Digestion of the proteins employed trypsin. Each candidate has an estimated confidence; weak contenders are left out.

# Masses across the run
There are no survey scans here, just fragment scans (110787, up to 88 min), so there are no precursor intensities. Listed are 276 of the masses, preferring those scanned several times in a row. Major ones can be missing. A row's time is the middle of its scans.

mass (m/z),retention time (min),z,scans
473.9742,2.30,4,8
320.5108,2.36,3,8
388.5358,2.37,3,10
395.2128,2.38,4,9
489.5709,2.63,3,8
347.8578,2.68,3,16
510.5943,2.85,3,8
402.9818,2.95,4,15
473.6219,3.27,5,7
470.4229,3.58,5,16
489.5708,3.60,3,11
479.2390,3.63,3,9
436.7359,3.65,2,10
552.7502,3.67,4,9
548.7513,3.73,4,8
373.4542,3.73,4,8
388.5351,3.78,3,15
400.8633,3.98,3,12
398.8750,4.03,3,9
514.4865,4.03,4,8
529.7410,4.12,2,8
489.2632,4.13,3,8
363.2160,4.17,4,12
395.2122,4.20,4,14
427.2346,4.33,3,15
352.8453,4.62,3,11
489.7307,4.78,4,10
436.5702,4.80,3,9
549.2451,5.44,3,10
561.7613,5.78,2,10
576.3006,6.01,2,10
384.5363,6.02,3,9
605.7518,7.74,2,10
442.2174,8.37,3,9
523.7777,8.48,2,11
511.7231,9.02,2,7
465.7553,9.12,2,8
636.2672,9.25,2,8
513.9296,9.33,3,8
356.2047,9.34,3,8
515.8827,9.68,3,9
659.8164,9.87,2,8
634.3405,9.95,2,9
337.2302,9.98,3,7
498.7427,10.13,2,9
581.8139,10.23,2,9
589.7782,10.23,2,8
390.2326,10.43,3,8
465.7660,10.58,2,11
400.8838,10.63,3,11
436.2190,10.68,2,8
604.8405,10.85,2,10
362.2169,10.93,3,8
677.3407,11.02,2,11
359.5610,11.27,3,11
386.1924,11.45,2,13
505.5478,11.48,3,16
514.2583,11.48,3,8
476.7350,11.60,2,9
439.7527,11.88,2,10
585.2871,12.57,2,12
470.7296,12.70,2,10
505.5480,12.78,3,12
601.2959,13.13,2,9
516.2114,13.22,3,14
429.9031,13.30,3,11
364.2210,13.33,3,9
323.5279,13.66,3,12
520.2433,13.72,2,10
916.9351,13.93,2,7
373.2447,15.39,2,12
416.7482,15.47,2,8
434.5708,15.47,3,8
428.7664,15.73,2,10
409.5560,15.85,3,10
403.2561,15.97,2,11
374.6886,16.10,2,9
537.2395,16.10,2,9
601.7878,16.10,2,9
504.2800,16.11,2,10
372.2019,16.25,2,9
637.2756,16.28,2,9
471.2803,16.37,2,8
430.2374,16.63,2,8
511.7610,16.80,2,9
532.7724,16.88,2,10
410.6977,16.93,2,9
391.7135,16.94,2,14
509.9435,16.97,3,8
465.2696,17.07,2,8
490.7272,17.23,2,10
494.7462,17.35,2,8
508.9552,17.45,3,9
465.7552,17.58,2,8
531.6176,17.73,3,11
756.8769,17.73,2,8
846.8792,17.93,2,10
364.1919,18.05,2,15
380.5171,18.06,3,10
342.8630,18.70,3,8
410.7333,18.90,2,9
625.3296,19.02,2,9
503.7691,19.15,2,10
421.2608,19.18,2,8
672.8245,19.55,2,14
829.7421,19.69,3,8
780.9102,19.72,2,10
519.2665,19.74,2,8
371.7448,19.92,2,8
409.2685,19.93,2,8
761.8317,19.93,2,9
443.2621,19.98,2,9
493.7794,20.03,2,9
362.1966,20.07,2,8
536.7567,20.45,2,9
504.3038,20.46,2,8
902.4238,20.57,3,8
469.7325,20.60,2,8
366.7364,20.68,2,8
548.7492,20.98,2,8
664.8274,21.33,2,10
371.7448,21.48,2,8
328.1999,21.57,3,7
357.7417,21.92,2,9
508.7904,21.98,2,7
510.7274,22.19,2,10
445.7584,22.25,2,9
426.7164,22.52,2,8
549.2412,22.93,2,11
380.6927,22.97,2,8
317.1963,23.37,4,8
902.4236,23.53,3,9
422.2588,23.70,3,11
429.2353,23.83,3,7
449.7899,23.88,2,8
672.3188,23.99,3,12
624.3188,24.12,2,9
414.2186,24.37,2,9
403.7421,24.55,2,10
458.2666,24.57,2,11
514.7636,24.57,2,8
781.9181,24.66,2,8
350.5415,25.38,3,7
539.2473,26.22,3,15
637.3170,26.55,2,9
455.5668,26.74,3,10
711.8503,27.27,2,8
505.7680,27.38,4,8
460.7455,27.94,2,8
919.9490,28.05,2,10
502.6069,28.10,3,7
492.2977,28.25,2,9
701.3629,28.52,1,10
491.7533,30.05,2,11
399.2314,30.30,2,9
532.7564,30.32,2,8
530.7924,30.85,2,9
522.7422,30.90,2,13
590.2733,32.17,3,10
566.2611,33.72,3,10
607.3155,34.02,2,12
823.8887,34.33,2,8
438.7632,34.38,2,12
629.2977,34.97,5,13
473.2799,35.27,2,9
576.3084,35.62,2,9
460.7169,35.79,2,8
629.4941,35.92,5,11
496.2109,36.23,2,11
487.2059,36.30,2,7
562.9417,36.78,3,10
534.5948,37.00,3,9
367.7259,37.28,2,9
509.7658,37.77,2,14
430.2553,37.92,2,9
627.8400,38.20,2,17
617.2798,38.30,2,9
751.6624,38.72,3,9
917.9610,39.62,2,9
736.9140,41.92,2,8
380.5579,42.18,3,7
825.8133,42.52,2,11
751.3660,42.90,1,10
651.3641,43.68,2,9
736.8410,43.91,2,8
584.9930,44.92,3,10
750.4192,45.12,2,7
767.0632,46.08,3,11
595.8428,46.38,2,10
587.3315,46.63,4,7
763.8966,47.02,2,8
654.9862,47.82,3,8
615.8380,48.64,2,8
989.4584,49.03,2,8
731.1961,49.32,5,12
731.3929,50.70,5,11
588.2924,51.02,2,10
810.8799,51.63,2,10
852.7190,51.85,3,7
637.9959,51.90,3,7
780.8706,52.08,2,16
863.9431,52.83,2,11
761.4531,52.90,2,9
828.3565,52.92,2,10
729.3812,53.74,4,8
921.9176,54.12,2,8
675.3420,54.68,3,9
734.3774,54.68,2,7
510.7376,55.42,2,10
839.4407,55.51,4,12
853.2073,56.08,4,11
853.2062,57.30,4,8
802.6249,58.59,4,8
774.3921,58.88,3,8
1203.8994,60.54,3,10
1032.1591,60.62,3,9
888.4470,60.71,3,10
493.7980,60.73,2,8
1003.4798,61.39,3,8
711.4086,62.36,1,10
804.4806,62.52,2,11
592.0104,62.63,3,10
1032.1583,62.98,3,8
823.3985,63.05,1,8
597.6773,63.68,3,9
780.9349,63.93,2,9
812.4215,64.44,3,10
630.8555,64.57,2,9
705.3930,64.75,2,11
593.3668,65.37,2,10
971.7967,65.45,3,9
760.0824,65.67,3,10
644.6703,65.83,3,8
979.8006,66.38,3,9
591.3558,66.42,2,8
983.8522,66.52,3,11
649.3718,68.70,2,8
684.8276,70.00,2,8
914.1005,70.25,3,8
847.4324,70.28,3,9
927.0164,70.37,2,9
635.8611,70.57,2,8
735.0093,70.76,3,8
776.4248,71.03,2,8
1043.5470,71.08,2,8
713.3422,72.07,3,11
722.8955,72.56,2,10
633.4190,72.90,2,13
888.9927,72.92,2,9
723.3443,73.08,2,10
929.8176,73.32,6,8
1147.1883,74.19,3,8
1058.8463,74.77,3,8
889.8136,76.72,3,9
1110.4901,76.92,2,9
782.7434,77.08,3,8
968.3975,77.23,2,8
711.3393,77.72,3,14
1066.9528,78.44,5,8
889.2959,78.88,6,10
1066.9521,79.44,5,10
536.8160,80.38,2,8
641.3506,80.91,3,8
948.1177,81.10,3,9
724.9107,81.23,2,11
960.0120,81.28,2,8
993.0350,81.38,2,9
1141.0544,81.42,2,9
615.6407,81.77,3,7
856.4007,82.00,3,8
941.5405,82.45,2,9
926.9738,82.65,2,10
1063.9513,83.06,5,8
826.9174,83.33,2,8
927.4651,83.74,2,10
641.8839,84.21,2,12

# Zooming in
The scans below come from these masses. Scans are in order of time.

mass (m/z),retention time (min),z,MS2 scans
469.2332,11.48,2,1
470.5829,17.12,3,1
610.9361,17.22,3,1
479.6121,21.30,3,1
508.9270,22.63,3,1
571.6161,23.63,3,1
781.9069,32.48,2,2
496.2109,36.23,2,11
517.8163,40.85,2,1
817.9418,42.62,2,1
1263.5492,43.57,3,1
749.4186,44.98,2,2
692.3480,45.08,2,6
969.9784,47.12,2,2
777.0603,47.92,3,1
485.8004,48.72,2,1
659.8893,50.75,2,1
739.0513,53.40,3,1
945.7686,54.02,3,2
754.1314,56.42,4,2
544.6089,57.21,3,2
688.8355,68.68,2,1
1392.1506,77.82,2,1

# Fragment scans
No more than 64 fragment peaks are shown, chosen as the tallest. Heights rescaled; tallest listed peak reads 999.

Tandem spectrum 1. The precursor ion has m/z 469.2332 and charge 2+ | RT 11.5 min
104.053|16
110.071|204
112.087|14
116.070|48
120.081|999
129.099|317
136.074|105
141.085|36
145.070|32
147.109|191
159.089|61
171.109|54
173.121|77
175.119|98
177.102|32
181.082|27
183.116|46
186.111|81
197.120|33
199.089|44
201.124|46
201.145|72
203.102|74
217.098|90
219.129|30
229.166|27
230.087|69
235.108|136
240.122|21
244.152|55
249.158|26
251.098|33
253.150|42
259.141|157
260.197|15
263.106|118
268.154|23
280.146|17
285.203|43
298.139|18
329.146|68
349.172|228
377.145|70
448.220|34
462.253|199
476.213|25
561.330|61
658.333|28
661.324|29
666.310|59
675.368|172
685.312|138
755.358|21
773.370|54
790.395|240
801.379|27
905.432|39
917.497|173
Suggested sequence: FDNVISDK
Estimated probability: 99%
What each peak is:
imm. F	120.081
int. IS	201.124
a2	235.108
b2	263.106
int. DNV	329.146
y3	349.172
b3	377.145
a4	448.220
y4	462.253
b4	476.213
y5	561.330
b6-H2O	658.333
y6	675.368
y7-NH3	773.370
y7	790.395

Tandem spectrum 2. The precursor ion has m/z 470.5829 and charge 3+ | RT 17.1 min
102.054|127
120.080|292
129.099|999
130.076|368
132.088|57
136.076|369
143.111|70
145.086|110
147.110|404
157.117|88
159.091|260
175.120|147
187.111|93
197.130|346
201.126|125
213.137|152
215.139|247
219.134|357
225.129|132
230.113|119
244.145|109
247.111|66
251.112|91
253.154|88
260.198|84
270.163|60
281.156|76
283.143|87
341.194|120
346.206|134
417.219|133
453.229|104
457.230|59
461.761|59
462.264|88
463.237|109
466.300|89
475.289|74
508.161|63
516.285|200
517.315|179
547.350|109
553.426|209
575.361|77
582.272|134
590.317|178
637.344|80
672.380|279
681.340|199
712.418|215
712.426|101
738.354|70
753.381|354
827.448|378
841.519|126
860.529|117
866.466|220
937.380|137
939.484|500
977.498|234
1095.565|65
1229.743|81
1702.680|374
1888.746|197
Suggested sequence: ELATQIYDEAKK via the M+1 peak
Estimated probability: 98%
What each peak is:
a1	102.054
imm. Y	136.076
a2	215.139
y4	475.289
y5	590.317
y6	753.381
y7	866.466
y8-NH3	977.498
y9	1095.565

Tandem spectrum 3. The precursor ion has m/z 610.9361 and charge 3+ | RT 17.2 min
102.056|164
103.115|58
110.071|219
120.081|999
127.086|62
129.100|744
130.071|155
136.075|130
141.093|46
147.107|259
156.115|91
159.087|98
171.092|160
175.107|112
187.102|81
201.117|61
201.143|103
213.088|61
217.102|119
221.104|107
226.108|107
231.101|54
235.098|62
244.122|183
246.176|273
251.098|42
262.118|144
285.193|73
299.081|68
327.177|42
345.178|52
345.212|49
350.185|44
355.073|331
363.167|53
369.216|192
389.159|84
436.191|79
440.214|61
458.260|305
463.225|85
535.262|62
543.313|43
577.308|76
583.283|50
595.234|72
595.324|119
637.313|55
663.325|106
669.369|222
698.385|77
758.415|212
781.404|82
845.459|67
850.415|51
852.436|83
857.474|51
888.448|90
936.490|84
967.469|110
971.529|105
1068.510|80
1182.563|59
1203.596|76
Suggested sequence: FNEEENTDAWHPDVK
Estimated probability: 99%
What each peak is:
imm. E	102.056
imm. H	110.071
imm. F	120.081
b2	262.118
a3	363.167
y4	458.260
y5-H2O	577.308
y5	595.324
y6	781.404
y7	852.436
y8	967.469
y9	1068.510
y10	1182.563

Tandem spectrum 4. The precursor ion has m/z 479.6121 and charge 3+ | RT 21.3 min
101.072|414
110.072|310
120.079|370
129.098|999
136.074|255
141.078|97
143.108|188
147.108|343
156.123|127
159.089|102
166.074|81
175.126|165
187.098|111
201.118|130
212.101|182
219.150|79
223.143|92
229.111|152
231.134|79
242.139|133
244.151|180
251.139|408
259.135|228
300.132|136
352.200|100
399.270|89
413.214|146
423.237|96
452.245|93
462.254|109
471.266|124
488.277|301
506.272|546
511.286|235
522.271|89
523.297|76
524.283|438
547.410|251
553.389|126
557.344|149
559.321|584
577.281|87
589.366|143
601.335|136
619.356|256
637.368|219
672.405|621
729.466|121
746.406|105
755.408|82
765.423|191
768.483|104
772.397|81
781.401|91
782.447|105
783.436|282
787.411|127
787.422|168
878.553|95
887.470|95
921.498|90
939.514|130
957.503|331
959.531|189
Suggested sequence: LHTATLQLANNIK
Estimated probability: 99%
What each peak is:
imm. Q	101.072
imm. H	110.072
int. ANN	300.132
b3	352.200
int. LANN	413.214
b4	423.237
y4	488.277
b5-H2O	506.272
b10-H2O++	523.297
b5	524.283
y5	559.321
b6-H2O	619.356
b6	637.368
y6	672.405
b7	765.423
y7-NH3	783.436

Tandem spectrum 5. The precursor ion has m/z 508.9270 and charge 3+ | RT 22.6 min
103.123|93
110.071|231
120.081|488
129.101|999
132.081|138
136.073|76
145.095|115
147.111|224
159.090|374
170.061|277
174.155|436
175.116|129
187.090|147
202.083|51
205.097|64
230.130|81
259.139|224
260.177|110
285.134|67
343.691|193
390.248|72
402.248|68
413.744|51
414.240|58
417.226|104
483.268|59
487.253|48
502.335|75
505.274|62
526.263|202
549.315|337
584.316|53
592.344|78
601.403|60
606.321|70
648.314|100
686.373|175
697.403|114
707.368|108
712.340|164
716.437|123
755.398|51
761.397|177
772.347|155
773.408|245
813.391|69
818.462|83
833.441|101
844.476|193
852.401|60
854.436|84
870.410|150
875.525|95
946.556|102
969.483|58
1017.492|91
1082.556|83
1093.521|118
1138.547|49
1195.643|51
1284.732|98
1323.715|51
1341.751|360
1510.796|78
Suggested sequence: NSNIELFTTN(deam)SKR
Estimated probability: 90%
What each peak is:
imm. F	120.081
b2	202.083
y3	390.248
y4	505.274
y5	606.321
y6	707.368
y7	854.436

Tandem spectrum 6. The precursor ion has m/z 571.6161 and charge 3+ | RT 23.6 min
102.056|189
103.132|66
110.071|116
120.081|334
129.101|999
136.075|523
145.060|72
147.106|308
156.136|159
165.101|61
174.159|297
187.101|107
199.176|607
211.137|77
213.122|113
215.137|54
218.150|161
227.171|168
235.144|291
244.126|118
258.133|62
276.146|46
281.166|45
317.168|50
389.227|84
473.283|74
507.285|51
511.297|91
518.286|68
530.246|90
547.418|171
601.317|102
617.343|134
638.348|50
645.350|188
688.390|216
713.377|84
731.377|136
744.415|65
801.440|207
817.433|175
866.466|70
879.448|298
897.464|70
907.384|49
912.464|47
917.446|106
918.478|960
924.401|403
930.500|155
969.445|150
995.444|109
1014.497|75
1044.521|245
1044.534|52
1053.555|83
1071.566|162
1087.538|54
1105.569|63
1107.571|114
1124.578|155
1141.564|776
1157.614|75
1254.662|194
Suggested sequence: SGENAPLNEGVSVHFR
Estimated probability: 90%
What each peak is:
imm. E	102.056
imm. H	110.071
imm. F	120.081
b2	145.060
y5	645.350
y6	744.415
y7	801.440
y8-H2O	912.464
b10	969.445
y9	1044.521
y10	1157.614
y11	1254.662

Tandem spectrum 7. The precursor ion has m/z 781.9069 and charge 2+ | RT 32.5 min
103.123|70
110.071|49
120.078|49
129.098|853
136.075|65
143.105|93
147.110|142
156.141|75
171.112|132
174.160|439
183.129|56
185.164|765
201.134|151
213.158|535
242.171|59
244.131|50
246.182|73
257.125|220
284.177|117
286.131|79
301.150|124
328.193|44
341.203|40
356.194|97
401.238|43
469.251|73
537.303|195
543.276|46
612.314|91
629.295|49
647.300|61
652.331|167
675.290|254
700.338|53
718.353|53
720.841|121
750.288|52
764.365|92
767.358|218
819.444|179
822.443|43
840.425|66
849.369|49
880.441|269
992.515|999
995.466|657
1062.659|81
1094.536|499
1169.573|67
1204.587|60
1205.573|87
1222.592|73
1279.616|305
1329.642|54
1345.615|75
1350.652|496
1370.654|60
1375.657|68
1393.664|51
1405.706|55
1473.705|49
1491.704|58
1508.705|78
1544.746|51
Suggested sequence: IVAGQVDLDDAGYVK
Estimated probability: 99%
What each peak is:
imm. Y	136.075
y1	147.110
int. VA	171.112
a2	185.164
b2	213.158
y2	246.182
int. AGQ	257.125
int. VAGQ	356.194
y5	537.303
y6	652.331
y7	767.358
y8	880.441
y9	995.466
y10	1094.536
y11-H2O	1204.587
y11-NH3	1205.573
y11	1222.592
y12	1279.616
y13	1350.652

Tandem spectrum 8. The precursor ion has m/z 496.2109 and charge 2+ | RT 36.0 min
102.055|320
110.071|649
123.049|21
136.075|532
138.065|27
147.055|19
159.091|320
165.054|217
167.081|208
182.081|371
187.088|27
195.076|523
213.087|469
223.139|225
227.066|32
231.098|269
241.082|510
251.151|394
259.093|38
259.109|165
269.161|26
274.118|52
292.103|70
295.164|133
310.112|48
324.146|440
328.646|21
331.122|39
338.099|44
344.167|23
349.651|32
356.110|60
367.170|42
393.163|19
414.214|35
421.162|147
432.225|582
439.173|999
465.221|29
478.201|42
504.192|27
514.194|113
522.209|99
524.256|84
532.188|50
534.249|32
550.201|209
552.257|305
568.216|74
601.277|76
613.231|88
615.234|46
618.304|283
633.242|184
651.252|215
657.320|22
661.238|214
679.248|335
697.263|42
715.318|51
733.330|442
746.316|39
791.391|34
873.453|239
Suggested sequence: EEDWHLY
Estimated probability: 50%
Alternative assignments: EEDWHIY (50%)
What each peak is (best match):
a1	102.055
imm. H	110.071
imm. Y	136.075
imm. W	159.091
y1	182.081
a2	231.098
b2-H2O	241.082
int. HL	251.151
b2	259.093
y2	295.164
int. WH	324.146
b3-H2O	356.110
y5++	367.170
y3-H2O	414.214
y3	432.225
int. DWH	439.173
int. DWHL	552.257
int. EDWH	568.216
y4	618.304
b5-H2O	679.248
b5	697.263
y5-H2O	715.318
y5	733.330

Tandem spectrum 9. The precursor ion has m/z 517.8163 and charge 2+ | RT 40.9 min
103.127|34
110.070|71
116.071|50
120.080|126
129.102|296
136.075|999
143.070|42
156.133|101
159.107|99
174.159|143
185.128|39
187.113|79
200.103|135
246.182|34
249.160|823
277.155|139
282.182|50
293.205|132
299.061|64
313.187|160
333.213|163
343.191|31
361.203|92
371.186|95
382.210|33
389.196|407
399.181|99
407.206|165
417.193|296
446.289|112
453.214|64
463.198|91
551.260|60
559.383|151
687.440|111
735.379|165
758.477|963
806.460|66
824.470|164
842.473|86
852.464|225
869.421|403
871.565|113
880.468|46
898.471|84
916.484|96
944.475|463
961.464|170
Suggested sequence: YIAQLLSVK
Estimated probability: 99%
What each peak is:
y1-H2O	129.102
imm. Y	136.075
int. IA	185.128
int. AQ	200.103
y2	246.182
a2	249.160
b2	277.155
int. IAQ	313.187
y3	333.213
y5	559.383
y6	687.440
y7	758.477
y8	871.565

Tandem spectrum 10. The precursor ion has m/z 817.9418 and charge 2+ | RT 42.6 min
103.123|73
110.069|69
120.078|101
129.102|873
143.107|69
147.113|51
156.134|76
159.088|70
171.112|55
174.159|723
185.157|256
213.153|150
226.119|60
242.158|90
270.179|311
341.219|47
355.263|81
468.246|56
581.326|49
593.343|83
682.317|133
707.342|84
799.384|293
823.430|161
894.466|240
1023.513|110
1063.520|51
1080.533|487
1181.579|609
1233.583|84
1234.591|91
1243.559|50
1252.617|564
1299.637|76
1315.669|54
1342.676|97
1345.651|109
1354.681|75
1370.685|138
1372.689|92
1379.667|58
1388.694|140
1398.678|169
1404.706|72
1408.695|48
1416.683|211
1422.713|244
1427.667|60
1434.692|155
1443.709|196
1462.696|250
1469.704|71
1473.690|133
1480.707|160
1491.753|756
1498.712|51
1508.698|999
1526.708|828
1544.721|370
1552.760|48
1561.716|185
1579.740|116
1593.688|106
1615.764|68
Suggested sequence: LVGLATGEATEALYAR
Estimated probability: 99%
What each peak is:
b3	270.179
int. VGLA	341.219
y5	593.343
y7	823.430
y8	894.466
y9	1023.513
y10-NH3	1063.520
y10	1080.533
y11	1181.579
y12-H2O	1234.591
y12	1252.617
y14-H2O	1404.706
y14	1422.713

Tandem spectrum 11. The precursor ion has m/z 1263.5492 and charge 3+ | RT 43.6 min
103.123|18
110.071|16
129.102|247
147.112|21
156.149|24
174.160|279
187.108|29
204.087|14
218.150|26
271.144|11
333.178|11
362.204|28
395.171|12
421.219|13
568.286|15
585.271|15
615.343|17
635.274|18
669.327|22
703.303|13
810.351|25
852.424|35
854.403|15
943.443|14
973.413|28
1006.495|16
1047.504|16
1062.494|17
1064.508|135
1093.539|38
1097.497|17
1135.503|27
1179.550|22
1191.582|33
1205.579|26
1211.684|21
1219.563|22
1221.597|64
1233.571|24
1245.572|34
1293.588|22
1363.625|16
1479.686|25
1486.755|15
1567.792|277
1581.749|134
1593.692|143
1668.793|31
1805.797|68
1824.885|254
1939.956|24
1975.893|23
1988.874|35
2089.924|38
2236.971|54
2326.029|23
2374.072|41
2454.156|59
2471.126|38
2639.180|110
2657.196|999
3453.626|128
Suggested sequence: none found

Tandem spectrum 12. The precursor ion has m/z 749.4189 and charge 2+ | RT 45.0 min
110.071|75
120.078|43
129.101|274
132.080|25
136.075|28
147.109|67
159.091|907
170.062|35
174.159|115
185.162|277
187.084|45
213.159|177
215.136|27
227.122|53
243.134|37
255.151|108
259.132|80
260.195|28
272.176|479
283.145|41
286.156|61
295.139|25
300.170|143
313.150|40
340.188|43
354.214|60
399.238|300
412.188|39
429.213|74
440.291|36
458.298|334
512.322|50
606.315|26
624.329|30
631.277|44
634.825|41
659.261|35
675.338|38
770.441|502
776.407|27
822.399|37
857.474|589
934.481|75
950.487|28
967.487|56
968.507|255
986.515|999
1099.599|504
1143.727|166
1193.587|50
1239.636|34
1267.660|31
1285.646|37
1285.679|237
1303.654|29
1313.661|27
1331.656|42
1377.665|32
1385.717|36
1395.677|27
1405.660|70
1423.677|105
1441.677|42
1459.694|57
Suggested sequence: LVWIESPTNPTLK
Estimated probability: 99%
What each peak is:
y1-H2O	129.101
imm. W	159.091
a2	185.162
b2	213.159
int. IE	243.134
y2	260.195
int. WI-CO	272.176
int. VW	286.156
int. PTN-H2O	295.139
int. WI	300.170
int. PTN	313.150
b3	399.238
int. WIE	429.213
y4-H2O	440.291
y4	458.298
b4	512.322
y11-NH3++	634.825
y7	770.441
y8	857.474
y9-H2O	968.507
y9	986.515
y10	1099.599
y11-H2O	1267.660
y11	1285.679

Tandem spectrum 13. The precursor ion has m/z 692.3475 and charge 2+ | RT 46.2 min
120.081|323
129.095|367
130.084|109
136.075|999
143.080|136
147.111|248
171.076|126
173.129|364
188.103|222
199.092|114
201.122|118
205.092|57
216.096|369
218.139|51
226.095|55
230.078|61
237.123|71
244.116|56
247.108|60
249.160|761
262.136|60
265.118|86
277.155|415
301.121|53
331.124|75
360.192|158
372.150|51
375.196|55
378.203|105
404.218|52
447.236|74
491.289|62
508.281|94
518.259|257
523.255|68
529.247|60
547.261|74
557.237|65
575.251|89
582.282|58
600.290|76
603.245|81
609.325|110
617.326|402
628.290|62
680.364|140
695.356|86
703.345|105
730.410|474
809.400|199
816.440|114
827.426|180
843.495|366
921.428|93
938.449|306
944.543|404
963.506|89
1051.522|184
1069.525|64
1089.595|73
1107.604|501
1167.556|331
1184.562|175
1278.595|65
Suggested sequence: SLNNQFASFIDK
Estimated probability: 85%
Alternative assignments: none of these (15%)
What each peak is:
imm. F	120.081
y1-NH3	130.084
y1	147.111
a2	173.129
b2	201.122
y2	262.136
y5	609.325
y6	680.364
y7-H2O	809.400
y7	827.426
y8-NH3	938.449
y9-H2O	1051.522
y9	1069.525

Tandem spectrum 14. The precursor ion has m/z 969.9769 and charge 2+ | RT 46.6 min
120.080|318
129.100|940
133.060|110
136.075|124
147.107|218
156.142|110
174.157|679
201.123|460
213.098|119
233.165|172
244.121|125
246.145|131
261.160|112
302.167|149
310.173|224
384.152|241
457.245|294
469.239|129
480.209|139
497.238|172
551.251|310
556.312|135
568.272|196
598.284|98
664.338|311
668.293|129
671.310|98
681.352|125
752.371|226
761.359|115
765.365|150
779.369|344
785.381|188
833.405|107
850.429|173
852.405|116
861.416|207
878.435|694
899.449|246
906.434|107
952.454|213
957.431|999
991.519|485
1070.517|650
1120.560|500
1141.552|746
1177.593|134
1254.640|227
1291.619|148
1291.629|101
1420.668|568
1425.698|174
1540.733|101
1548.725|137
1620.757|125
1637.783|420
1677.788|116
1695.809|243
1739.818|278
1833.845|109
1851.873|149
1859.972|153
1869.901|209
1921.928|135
Suggested sequence: SITPDGNLAIGDNDVFYK
Estimated probability: 99%
What each peak is:
imm. F	120.080
y1-H2O	129.100
imm. Y	136.075
b2	201.123
b3	302.167
y2	310.173
int. PDGN	384.152
y3	457.245
int. PDGNL	497.238
y4	556.312
int. PDGNLA	568.272
b7-NH3	668.293
y6	785.381
b9-NH3	852.405
y8	957.431
y9	1070.517
y10	1141.552
y11	1254.640
y13	1425.698
y14	1540.733
y15-NH3	1620.757
y15	1637.783

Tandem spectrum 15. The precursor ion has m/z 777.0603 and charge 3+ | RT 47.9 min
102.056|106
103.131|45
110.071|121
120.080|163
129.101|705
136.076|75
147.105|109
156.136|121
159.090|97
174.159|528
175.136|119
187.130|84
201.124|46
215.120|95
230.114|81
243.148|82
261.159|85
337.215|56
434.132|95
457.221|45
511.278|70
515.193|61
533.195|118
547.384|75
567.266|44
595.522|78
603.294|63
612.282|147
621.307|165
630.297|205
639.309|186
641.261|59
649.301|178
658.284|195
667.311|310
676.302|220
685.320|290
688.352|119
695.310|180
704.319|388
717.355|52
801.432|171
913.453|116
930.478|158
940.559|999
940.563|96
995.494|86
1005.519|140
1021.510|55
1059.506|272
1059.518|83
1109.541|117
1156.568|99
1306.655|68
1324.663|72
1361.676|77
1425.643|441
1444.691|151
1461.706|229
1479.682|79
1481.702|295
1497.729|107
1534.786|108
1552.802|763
Suggested sequence: DGRPVYIEELGSVNLTQM(ox)YK via the M+1 peak
Estimated probability: 85%
Alternative assignments: none of these (15%)
What each peak is:
imm. E	102.056
imm. Y	136.076
y7++	457.221
y4-H2O	567.266
b6	688.352
b7	801.432
y7	913.453
b8	930.478
y8-NH3	995.494
b9	1059.506
y10	1156.568

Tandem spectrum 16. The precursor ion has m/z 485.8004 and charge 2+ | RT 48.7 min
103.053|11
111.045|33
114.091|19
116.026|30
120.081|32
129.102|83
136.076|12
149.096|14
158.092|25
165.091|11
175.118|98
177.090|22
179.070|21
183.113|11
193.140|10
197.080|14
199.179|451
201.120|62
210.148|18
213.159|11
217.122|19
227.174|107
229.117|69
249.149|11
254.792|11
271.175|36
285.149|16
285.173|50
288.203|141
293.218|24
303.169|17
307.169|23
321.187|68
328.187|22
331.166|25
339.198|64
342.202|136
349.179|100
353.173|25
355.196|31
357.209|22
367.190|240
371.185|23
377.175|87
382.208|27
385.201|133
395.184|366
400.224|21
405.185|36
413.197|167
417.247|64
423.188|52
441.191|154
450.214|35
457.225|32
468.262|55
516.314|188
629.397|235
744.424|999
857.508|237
Suggested sequence: LLDIVELR
Estimated probability: 80%
Alternative assignments: LIDIVELR (20%)
What each peak is (best match):
y1-NH3	158.092
y1	175.118
a2	199.179
int. IV	213.159
b2	227.174
int. LD	229.117
y2-NH3	271.175
y2	288.203
int. DIV	328.187
b3	342.202
y3	417.247
y4	516.314
y5	629.397
y6	744.424
y7	857.508

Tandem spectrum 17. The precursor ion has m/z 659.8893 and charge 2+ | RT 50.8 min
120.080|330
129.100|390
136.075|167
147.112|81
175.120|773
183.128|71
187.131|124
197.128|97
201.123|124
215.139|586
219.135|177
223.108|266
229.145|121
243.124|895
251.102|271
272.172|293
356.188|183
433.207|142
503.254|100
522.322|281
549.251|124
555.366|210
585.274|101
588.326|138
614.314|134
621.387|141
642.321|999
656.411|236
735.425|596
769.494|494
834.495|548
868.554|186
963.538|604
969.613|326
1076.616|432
Suggested sequence: SYVTVITGPLIR
Estimated probability: 99%
What each peak is:
imm. Y	136.075
y1	175.120
a2	223.108
b2	251.102
b4-H2O	433.207
y5	555.366
y6	656.411
y7	769.494
y9	969.613

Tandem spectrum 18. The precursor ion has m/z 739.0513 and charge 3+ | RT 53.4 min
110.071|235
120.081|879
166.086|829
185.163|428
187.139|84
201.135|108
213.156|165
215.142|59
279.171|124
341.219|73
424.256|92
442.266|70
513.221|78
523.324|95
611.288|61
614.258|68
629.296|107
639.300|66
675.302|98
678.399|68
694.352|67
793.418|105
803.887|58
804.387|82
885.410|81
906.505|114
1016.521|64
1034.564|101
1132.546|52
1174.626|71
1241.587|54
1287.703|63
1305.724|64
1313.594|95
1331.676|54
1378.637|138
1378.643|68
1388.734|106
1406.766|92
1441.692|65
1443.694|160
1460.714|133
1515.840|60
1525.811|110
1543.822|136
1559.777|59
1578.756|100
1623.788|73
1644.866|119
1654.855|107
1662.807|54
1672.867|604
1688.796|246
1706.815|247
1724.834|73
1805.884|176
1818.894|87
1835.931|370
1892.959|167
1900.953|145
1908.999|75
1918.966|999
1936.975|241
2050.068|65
Suggested sequence: LVQTVHDLQGTITHEYTLF
Estimated probability: 99%
What each peak is:
imm. H	110.071
imm. F	120.081
y1	166.086
a2	185.163
y2	279.171
b3	341.219
b4-H2O	424.256
b4	442.266
b5-H2O	523.324
b6	678.399
b7	793.418
b8	906.505
b18-H2O++	1016.521
b9	1034.564
b11-H2O	1174.626
b12-H2O	1287.703
b12	1305.724
b13	1406.766
b14-H2O	1525.811
b14	1543.822
a15	1644.866
b15-H2O	1654.855
b15	1672.867
b16-NH3	1818.894
b16	1835.931
b17-H2O	1918.966
b17	1936.975
b18	2050.068

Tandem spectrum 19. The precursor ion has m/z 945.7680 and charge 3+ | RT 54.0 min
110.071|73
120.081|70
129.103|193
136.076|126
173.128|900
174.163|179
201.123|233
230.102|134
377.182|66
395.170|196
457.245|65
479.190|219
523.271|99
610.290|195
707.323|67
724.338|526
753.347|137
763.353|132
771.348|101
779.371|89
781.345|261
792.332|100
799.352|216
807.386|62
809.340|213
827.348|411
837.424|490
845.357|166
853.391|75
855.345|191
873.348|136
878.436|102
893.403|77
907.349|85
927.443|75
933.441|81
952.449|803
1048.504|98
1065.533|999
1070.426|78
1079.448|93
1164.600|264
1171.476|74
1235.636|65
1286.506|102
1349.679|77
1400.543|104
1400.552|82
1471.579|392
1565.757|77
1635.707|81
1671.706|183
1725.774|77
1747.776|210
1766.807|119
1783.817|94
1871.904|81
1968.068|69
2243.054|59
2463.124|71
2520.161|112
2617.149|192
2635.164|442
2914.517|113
Suggested sequence: SLDGGYTFEHYTDNAVLDINSSNFR
Estimated probability: 99%
What each peak is:
imm. H	110.071
imm. F	120.081
imm. Y	136.076
a2	173.128
b2	201.123
y4	523.271
y5	610.290
y6-NH3	707.323
y6	724.338
b15-H2O++	827.348
y7	837.424
y16++	933.441
y8	952.449
y9-NH3	1048.504
y9	1065.533
y10	1164.600
y11	1235.636
y12	1349.679
y14	1565.757
b15	1671.706
y19	2243.054
y21	2463.124
y22	2520.161
y23-H2O	2617.149
y23	2635.164

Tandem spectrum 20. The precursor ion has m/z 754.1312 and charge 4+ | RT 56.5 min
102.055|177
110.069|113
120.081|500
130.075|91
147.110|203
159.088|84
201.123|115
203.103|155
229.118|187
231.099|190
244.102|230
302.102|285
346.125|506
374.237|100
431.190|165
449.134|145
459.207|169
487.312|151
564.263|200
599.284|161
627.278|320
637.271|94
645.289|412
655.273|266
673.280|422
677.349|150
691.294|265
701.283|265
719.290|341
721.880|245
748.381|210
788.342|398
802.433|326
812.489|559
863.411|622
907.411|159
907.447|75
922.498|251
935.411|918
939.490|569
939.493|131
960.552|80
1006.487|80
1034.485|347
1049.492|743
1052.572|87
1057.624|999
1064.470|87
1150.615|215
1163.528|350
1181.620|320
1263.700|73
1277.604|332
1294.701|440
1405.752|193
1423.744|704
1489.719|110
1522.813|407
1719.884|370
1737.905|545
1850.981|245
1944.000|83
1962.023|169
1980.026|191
Suggested sequence: VNDKDTDFVELNTVELEIHEADIAGVK
Estimated probability: 99%
What each peak is:
imm. E	102.055
imm. H	110.069
imm. F	120.081
int. TV	201.123
int. VE	229.118
y4	374.237
b8-H2O++	459.207
b7	788.342
y8	802.433
a8	907.411
b8	935.411
y9	939.490
a9	1006.487
b9	1034.485
y10	1052.572
b10	1163.528
y11	1181.620
y12	1294.701
y13	1423.744
y14	1522.813
y16-H2O	1719.884
y16	1737.905
y17	1850.981
y18-H2O	1962.023
y18	1980.026
Likely also present: TEDLWDALSDASGK (2+, m/z 754.35): b2 231.099, b3 346.125, y6 564.263, b5 645.289, y7 677.349, y8 748.381, y9 863.411, y10 1049.492, y12 1277.604

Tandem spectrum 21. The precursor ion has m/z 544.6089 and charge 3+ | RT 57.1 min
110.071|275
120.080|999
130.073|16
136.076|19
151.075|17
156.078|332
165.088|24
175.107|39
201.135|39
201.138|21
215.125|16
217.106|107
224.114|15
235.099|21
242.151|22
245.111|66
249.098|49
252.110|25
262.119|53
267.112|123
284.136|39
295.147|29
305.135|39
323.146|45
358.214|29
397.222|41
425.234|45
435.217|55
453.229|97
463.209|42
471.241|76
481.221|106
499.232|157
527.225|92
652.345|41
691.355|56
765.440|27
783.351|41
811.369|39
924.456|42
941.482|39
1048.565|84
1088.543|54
Suggested sequence: FNANHPFLFFIQH
Estimated probability: 99%
What each peak is:
imm. H	110.071
imm. F	120.080
y1	156.078
int. NH-CO	224.114
int. IQ	242.151
int. NH	252.110
b2	262.119
y2-NH3	267.112
y2	284.136
int. FF	295.147
int. ANH	323.146
int. PFL	358.214
y3	397.222
b8++	471.241
y5	691.355
int. PFLFFI	765.440
y8	1048.565
b9	1088.543

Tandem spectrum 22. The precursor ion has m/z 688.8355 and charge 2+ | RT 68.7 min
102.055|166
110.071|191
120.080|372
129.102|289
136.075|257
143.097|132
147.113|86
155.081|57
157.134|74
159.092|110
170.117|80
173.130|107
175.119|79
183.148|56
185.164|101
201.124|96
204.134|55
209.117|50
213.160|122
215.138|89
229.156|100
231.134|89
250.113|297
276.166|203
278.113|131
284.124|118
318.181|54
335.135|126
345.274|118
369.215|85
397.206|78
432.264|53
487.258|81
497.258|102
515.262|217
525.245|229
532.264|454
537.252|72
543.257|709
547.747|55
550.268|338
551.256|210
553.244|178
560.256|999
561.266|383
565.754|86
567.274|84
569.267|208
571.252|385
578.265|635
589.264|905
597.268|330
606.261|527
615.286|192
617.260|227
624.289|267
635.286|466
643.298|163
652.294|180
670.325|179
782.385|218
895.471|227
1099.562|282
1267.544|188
Suggested sequence: NYGFLFPFDTR
Estimated probability: 98%
What each peak is:
imm. F	120.080
imm. Y	136.075
y1	175.119
y2	276.166
b2	278.113
b3	335.135
b5-NH3	578.265
y6	782.385
y7	895.471
y9	1099.562

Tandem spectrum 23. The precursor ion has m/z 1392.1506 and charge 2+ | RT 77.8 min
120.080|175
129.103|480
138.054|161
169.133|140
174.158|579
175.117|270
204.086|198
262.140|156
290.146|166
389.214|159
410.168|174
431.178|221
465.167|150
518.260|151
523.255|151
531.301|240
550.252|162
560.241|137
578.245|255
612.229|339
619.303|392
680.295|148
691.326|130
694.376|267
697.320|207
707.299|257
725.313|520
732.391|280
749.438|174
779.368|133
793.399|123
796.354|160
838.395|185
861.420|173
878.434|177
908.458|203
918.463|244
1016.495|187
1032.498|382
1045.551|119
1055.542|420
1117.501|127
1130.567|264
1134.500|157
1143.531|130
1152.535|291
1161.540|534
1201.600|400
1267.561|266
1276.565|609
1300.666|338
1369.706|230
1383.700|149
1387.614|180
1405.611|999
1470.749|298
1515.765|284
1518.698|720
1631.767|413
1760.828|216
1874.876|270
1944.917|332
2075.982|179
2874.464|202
Suggested sequence: LSDDFFIANELIEDENGELTEVDR
Estimated probability: 99%
What each peak is:
imm. F	120.080
y1	175.117
y2	290.146
y3	389.214
b4	431.178
y4	518.260
int. DFFI	523.255
a5	550.252
b5-H2O	560.241
b5	578.245
y5	619.303
a6	697.320
b6-H2O	707.299
b6	725.313
y6	732.391
b7	838.395
y7	861.420
y8	918.463
y9	1032.498
b10-H2O	1134.500
y10-H2O	1143.531
b10	1152.535
y10	1161.540
y11	1276.565
y12-H2O	1387.614
y12	1405.611
y13	1518.698
y14	1631.767
y15	1760.828
y16	1874.876

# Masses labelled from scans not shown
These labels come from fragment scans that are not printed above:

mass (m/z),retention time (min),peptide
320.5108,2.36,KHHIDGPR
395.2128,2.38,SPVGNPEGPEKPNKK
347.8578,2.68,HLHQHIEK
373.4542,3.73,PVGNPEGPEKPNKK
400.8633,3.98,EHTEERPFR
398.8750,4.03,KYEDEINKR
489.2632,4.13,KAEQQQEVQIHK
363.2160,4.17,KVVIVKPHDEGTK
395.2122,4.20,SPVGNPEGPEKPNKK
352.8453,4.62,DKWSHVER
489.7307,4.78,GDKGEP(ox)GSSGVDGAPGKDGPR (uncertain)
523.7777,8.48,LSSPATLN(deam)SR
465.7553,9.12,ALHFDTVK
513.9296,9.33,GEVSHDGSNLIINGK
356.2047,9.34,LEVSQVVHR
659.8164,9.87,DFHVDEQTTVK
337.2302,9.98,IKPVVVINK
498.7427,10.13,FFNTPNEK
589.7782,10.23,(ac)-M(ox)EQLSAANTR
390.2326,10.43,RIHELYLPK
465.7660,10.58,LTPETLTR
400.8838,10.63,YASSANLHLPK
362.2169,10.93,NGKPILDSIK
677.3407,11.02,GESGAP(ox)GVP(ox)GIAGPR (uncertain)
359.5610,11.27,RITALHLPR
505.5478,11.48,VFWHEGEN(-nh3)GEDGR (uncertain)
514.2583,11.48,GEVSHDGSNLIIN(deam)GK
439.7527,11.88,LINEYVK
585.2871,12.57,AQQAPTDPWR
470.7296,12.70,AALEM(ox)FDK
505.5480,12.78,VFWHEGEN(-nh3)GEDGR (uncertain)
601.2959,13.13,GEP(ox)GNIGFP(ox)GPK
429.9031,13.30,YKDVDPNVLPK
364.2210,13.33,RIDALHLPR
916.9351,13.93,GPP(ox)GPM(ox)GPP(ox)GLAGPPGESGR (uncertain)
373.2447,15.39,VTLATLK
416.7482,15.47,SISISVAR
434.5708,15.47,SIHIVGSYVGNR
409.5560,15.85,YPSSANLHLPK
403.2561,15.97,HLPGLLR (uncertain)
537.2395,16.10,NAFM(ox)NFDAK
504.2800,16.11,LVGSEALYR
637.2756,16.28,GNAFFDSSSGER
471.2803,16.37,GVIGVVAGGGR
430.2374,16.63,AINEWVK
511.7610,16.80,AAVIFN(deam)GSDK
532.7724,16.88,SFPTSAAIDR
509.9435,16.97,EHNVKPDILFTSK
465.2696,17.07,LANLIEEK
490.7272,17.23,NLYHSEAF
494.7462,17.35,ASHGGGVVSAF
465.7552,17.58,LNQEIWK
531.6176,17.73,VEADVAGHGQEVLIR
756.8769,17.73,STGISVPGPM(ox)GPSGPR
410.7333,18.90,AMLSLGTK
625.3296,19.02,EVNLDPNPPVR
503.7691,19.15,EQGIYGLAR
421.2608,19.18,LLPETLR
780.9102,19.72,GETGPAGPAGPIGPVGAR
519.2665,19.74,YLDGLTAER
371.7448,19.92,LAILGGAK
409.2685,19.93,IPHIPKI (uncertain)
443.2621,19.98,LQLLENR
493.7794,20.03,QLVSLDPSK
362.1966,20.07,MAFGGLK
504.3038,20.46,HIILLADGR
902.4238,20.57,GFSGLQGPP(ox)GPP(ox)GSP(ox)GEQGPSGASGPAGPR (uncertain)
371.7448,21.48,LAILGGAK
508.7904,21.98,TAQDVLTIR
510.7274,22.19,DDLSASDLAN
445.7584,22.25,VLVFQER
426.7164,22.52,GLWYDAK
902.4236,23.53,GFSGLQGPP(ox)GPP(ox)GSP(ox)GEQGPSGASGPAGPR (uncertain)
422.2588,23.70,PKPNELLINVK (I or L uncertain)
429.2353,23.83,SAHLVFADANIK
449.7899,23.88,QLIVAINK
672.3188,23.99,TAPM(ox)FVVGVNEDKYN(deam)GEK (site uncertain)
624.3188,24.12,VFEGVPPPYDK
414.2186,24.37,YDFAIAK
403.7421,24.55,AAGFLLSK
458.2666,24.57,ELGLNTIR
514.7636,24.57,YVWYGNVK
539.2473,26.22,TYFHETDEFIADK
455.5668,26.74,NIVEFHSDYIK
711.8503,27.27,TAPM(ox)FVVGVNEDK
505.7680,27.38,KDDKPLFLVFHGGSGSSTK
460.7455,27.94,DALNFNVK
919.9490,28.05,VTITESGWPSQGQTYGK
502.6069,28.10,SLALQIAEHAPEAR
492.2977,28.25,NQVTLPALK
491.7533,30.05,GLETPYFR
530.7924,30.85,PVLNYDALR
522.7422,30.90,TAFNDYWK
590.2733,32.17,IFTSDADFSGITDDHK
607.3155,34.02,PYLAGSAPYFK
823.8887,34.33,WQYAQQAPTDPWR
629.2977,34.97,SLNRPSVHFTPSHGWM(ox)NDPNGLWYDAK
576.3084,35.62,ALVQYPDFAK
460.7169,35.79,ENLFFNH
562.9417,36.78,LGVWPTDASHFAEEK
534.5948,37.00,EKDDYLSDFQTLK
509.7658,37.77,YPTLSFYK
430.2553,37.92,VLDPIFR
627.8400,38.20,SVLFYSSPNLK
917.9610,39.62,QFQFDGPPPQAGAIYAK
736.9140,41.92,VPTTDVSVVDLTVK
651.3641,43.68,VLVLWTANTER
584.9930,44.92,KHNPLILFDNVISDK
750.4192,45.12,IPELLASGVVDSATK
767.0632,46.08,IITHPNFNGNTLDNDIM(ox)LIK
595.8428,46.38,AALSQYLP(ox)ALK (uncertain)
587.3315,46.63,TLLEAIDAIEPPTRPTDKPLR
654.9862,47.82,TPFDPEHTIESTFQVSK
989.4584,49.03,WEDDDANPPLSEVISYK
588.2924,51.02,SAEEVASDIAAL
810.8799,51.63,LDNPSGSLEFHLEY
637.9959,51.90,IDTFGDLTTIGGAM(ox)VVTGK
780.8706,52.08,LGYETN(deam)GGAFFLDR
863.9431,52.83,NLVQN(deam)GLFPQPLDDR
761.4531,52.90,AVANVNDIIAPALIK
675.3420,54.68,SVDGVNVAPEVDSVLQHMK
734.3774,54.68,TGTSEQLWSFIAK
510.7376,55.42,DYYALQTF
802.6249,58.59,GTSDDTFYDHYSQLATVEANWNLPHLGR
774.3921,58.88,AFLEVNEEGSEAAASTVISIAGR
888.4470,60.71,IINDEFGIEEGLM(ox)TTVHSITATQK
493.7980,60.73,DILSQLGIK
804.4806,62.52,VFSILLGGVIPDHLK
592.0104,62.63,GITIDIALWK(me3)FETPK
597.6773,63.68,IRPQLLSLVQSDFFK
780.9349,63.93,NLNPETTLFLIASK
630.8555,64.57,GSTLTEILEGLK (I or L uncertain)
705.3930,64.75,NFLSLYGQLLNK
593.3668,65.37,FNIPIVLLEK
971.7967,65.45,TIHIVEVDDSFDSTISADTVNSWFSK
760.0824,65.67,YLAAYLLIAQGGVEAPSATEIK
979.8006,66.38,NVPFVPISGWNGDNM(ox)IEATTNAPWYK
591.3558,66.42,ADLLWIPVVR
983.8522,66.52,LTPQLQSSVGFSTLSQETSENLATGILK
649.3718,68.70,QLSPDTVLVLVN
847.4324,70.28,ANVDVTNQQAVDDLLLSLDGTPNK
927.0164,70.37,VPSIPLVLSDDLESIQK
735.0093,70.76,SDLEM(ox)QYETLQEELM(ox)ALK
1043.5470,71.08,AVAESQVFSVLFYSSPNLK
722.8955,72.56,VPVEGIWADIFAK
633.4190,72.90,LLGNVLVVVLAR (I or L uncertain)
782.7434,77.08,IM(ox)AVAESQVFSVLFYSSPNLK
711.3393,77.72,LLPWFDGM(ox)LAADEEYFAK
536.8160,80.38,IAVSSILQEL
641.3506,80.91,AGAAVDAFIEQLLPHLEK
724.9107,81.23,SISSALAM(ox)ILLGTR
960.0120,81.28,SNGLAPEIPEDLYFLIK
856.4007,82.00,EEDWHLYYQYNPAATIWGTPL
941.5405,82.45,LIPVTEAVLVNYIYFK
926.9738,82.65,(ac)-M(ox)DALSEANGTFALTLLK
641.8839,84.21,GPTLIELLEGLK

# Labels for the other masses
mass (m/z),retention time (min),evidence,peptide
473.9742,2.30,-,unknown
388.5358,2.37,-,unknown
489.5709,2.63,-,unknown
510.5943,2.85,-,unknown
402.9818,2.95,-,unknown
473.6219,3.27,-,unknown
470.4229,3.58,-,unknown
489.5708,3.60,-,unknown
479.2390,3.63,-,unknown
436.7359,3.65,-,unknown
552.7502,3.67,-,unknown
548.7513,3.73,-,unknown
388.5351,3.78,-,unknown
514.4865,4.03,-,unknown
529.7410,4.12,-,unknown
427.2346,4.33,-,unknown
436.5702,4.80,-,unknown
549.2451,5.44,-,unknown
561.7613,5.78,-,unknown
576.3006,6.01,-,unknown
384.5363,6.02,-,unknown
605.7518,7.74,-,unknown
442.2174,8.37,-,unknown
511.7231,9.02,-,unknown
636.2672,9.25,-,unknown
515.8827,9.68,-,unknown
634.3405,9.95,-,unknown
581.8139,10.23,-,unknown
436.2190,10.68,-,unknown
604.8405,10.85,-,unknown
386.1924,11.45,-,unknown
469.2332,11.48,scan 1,FDNVISDK
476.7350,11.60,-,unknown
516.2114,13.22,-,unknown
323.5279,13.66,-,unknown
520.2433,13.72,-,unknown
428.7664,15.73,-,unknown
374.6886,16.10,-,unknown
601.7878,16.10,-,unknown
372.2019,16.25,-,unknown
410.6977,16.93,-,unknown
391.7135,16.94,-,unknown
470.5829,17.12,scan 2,ELATQIYDEAKK via the M+1 peak
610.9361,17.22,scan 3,FNEEENTDAWHPDVK
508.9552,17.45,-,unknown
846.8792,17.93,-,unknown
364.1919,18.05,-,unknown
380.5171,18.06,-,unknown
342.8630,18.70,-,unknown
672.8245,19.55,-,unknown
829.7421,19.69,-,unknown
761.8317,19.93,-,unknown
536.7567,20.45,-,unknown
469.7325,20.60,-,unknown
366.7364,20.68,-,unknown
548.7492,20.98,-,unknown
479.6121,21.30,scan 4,LHTATLQLANNIK
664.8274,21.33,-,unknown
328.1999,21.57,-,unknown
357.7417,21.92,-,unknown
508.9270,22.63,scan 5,NSNIELFTTN(deam)SKR
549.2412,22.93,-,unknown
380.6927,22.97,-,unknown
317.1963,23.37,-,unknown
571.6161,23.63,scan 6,SGENAPLNEGVSVHFR
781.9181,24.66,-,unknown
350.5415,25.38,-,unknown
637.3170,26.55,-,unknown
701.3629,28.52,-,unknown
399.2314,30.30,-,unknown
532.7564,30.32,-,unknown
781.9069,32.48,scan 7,IVAGQVDLDDAGYVK
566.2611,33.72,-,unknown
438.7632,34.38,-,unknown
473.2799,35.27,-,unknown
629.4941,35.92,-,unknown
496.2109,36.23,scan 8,EEDWHLY (I or L uncertain)
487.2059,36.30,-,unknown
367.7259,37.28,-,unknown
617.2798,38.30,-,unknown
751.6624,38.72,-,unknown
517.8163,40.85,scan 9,YIAQLLSVK
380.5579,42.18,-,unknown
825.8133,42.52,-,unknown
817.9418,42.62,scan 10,LVGLATGEATEALYAR
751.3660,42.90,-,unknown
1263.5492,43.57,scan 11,unknown
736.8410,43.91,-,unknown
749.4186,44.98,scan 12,LVWIESPTNPTLK
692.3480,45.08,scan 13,SLNNQFASFIDK
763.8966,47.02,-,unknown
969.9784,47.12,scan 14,SITPDGNLAIGDNDVFYK
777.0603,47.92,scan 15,DGRPVYIEELGSVNLTQM(ox)YK via the M+1 peak
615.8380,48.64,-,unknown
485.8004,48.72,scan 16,LLDIVELR (I or L uncertain)
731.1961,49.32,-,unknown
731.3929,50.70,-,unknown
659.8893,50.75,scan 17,SYVTVITGPLIR
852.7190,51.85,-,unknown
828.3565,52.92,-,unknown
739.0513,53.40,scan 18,LVQTVHDLQGTITHEYTLF
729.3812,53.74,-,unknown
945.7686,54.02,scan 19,SLDGGYTFEHYTDNAVLDINSSNFR
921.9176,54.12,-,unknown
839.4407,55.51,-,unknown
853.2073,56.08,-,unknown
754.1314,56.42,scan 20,VNDKDTDFVELNTVELEIHEADIAGVK
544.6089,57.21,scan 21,FNANHPFLFFIQH
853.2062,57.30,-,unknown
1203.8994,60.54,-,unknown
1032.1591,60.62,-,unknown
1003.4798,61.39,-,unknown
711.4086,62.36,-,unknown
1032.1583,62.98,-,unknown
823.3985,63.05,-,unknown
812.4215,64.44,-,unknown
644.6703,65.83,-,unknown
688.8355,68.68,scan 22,NYGFLFPFDTR
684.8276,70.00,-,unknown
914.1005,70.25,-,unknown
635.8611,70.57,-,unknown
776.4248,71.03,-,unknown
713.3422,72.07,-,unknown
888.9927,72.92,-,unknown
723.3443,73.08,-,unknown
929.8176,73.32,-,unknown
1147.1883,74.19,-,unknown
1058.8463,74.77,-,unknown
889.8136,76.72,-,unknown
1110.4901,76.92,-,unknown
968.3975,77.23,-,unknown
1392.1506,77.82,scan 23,LSDDFFIANELIEDENGELTEVDR
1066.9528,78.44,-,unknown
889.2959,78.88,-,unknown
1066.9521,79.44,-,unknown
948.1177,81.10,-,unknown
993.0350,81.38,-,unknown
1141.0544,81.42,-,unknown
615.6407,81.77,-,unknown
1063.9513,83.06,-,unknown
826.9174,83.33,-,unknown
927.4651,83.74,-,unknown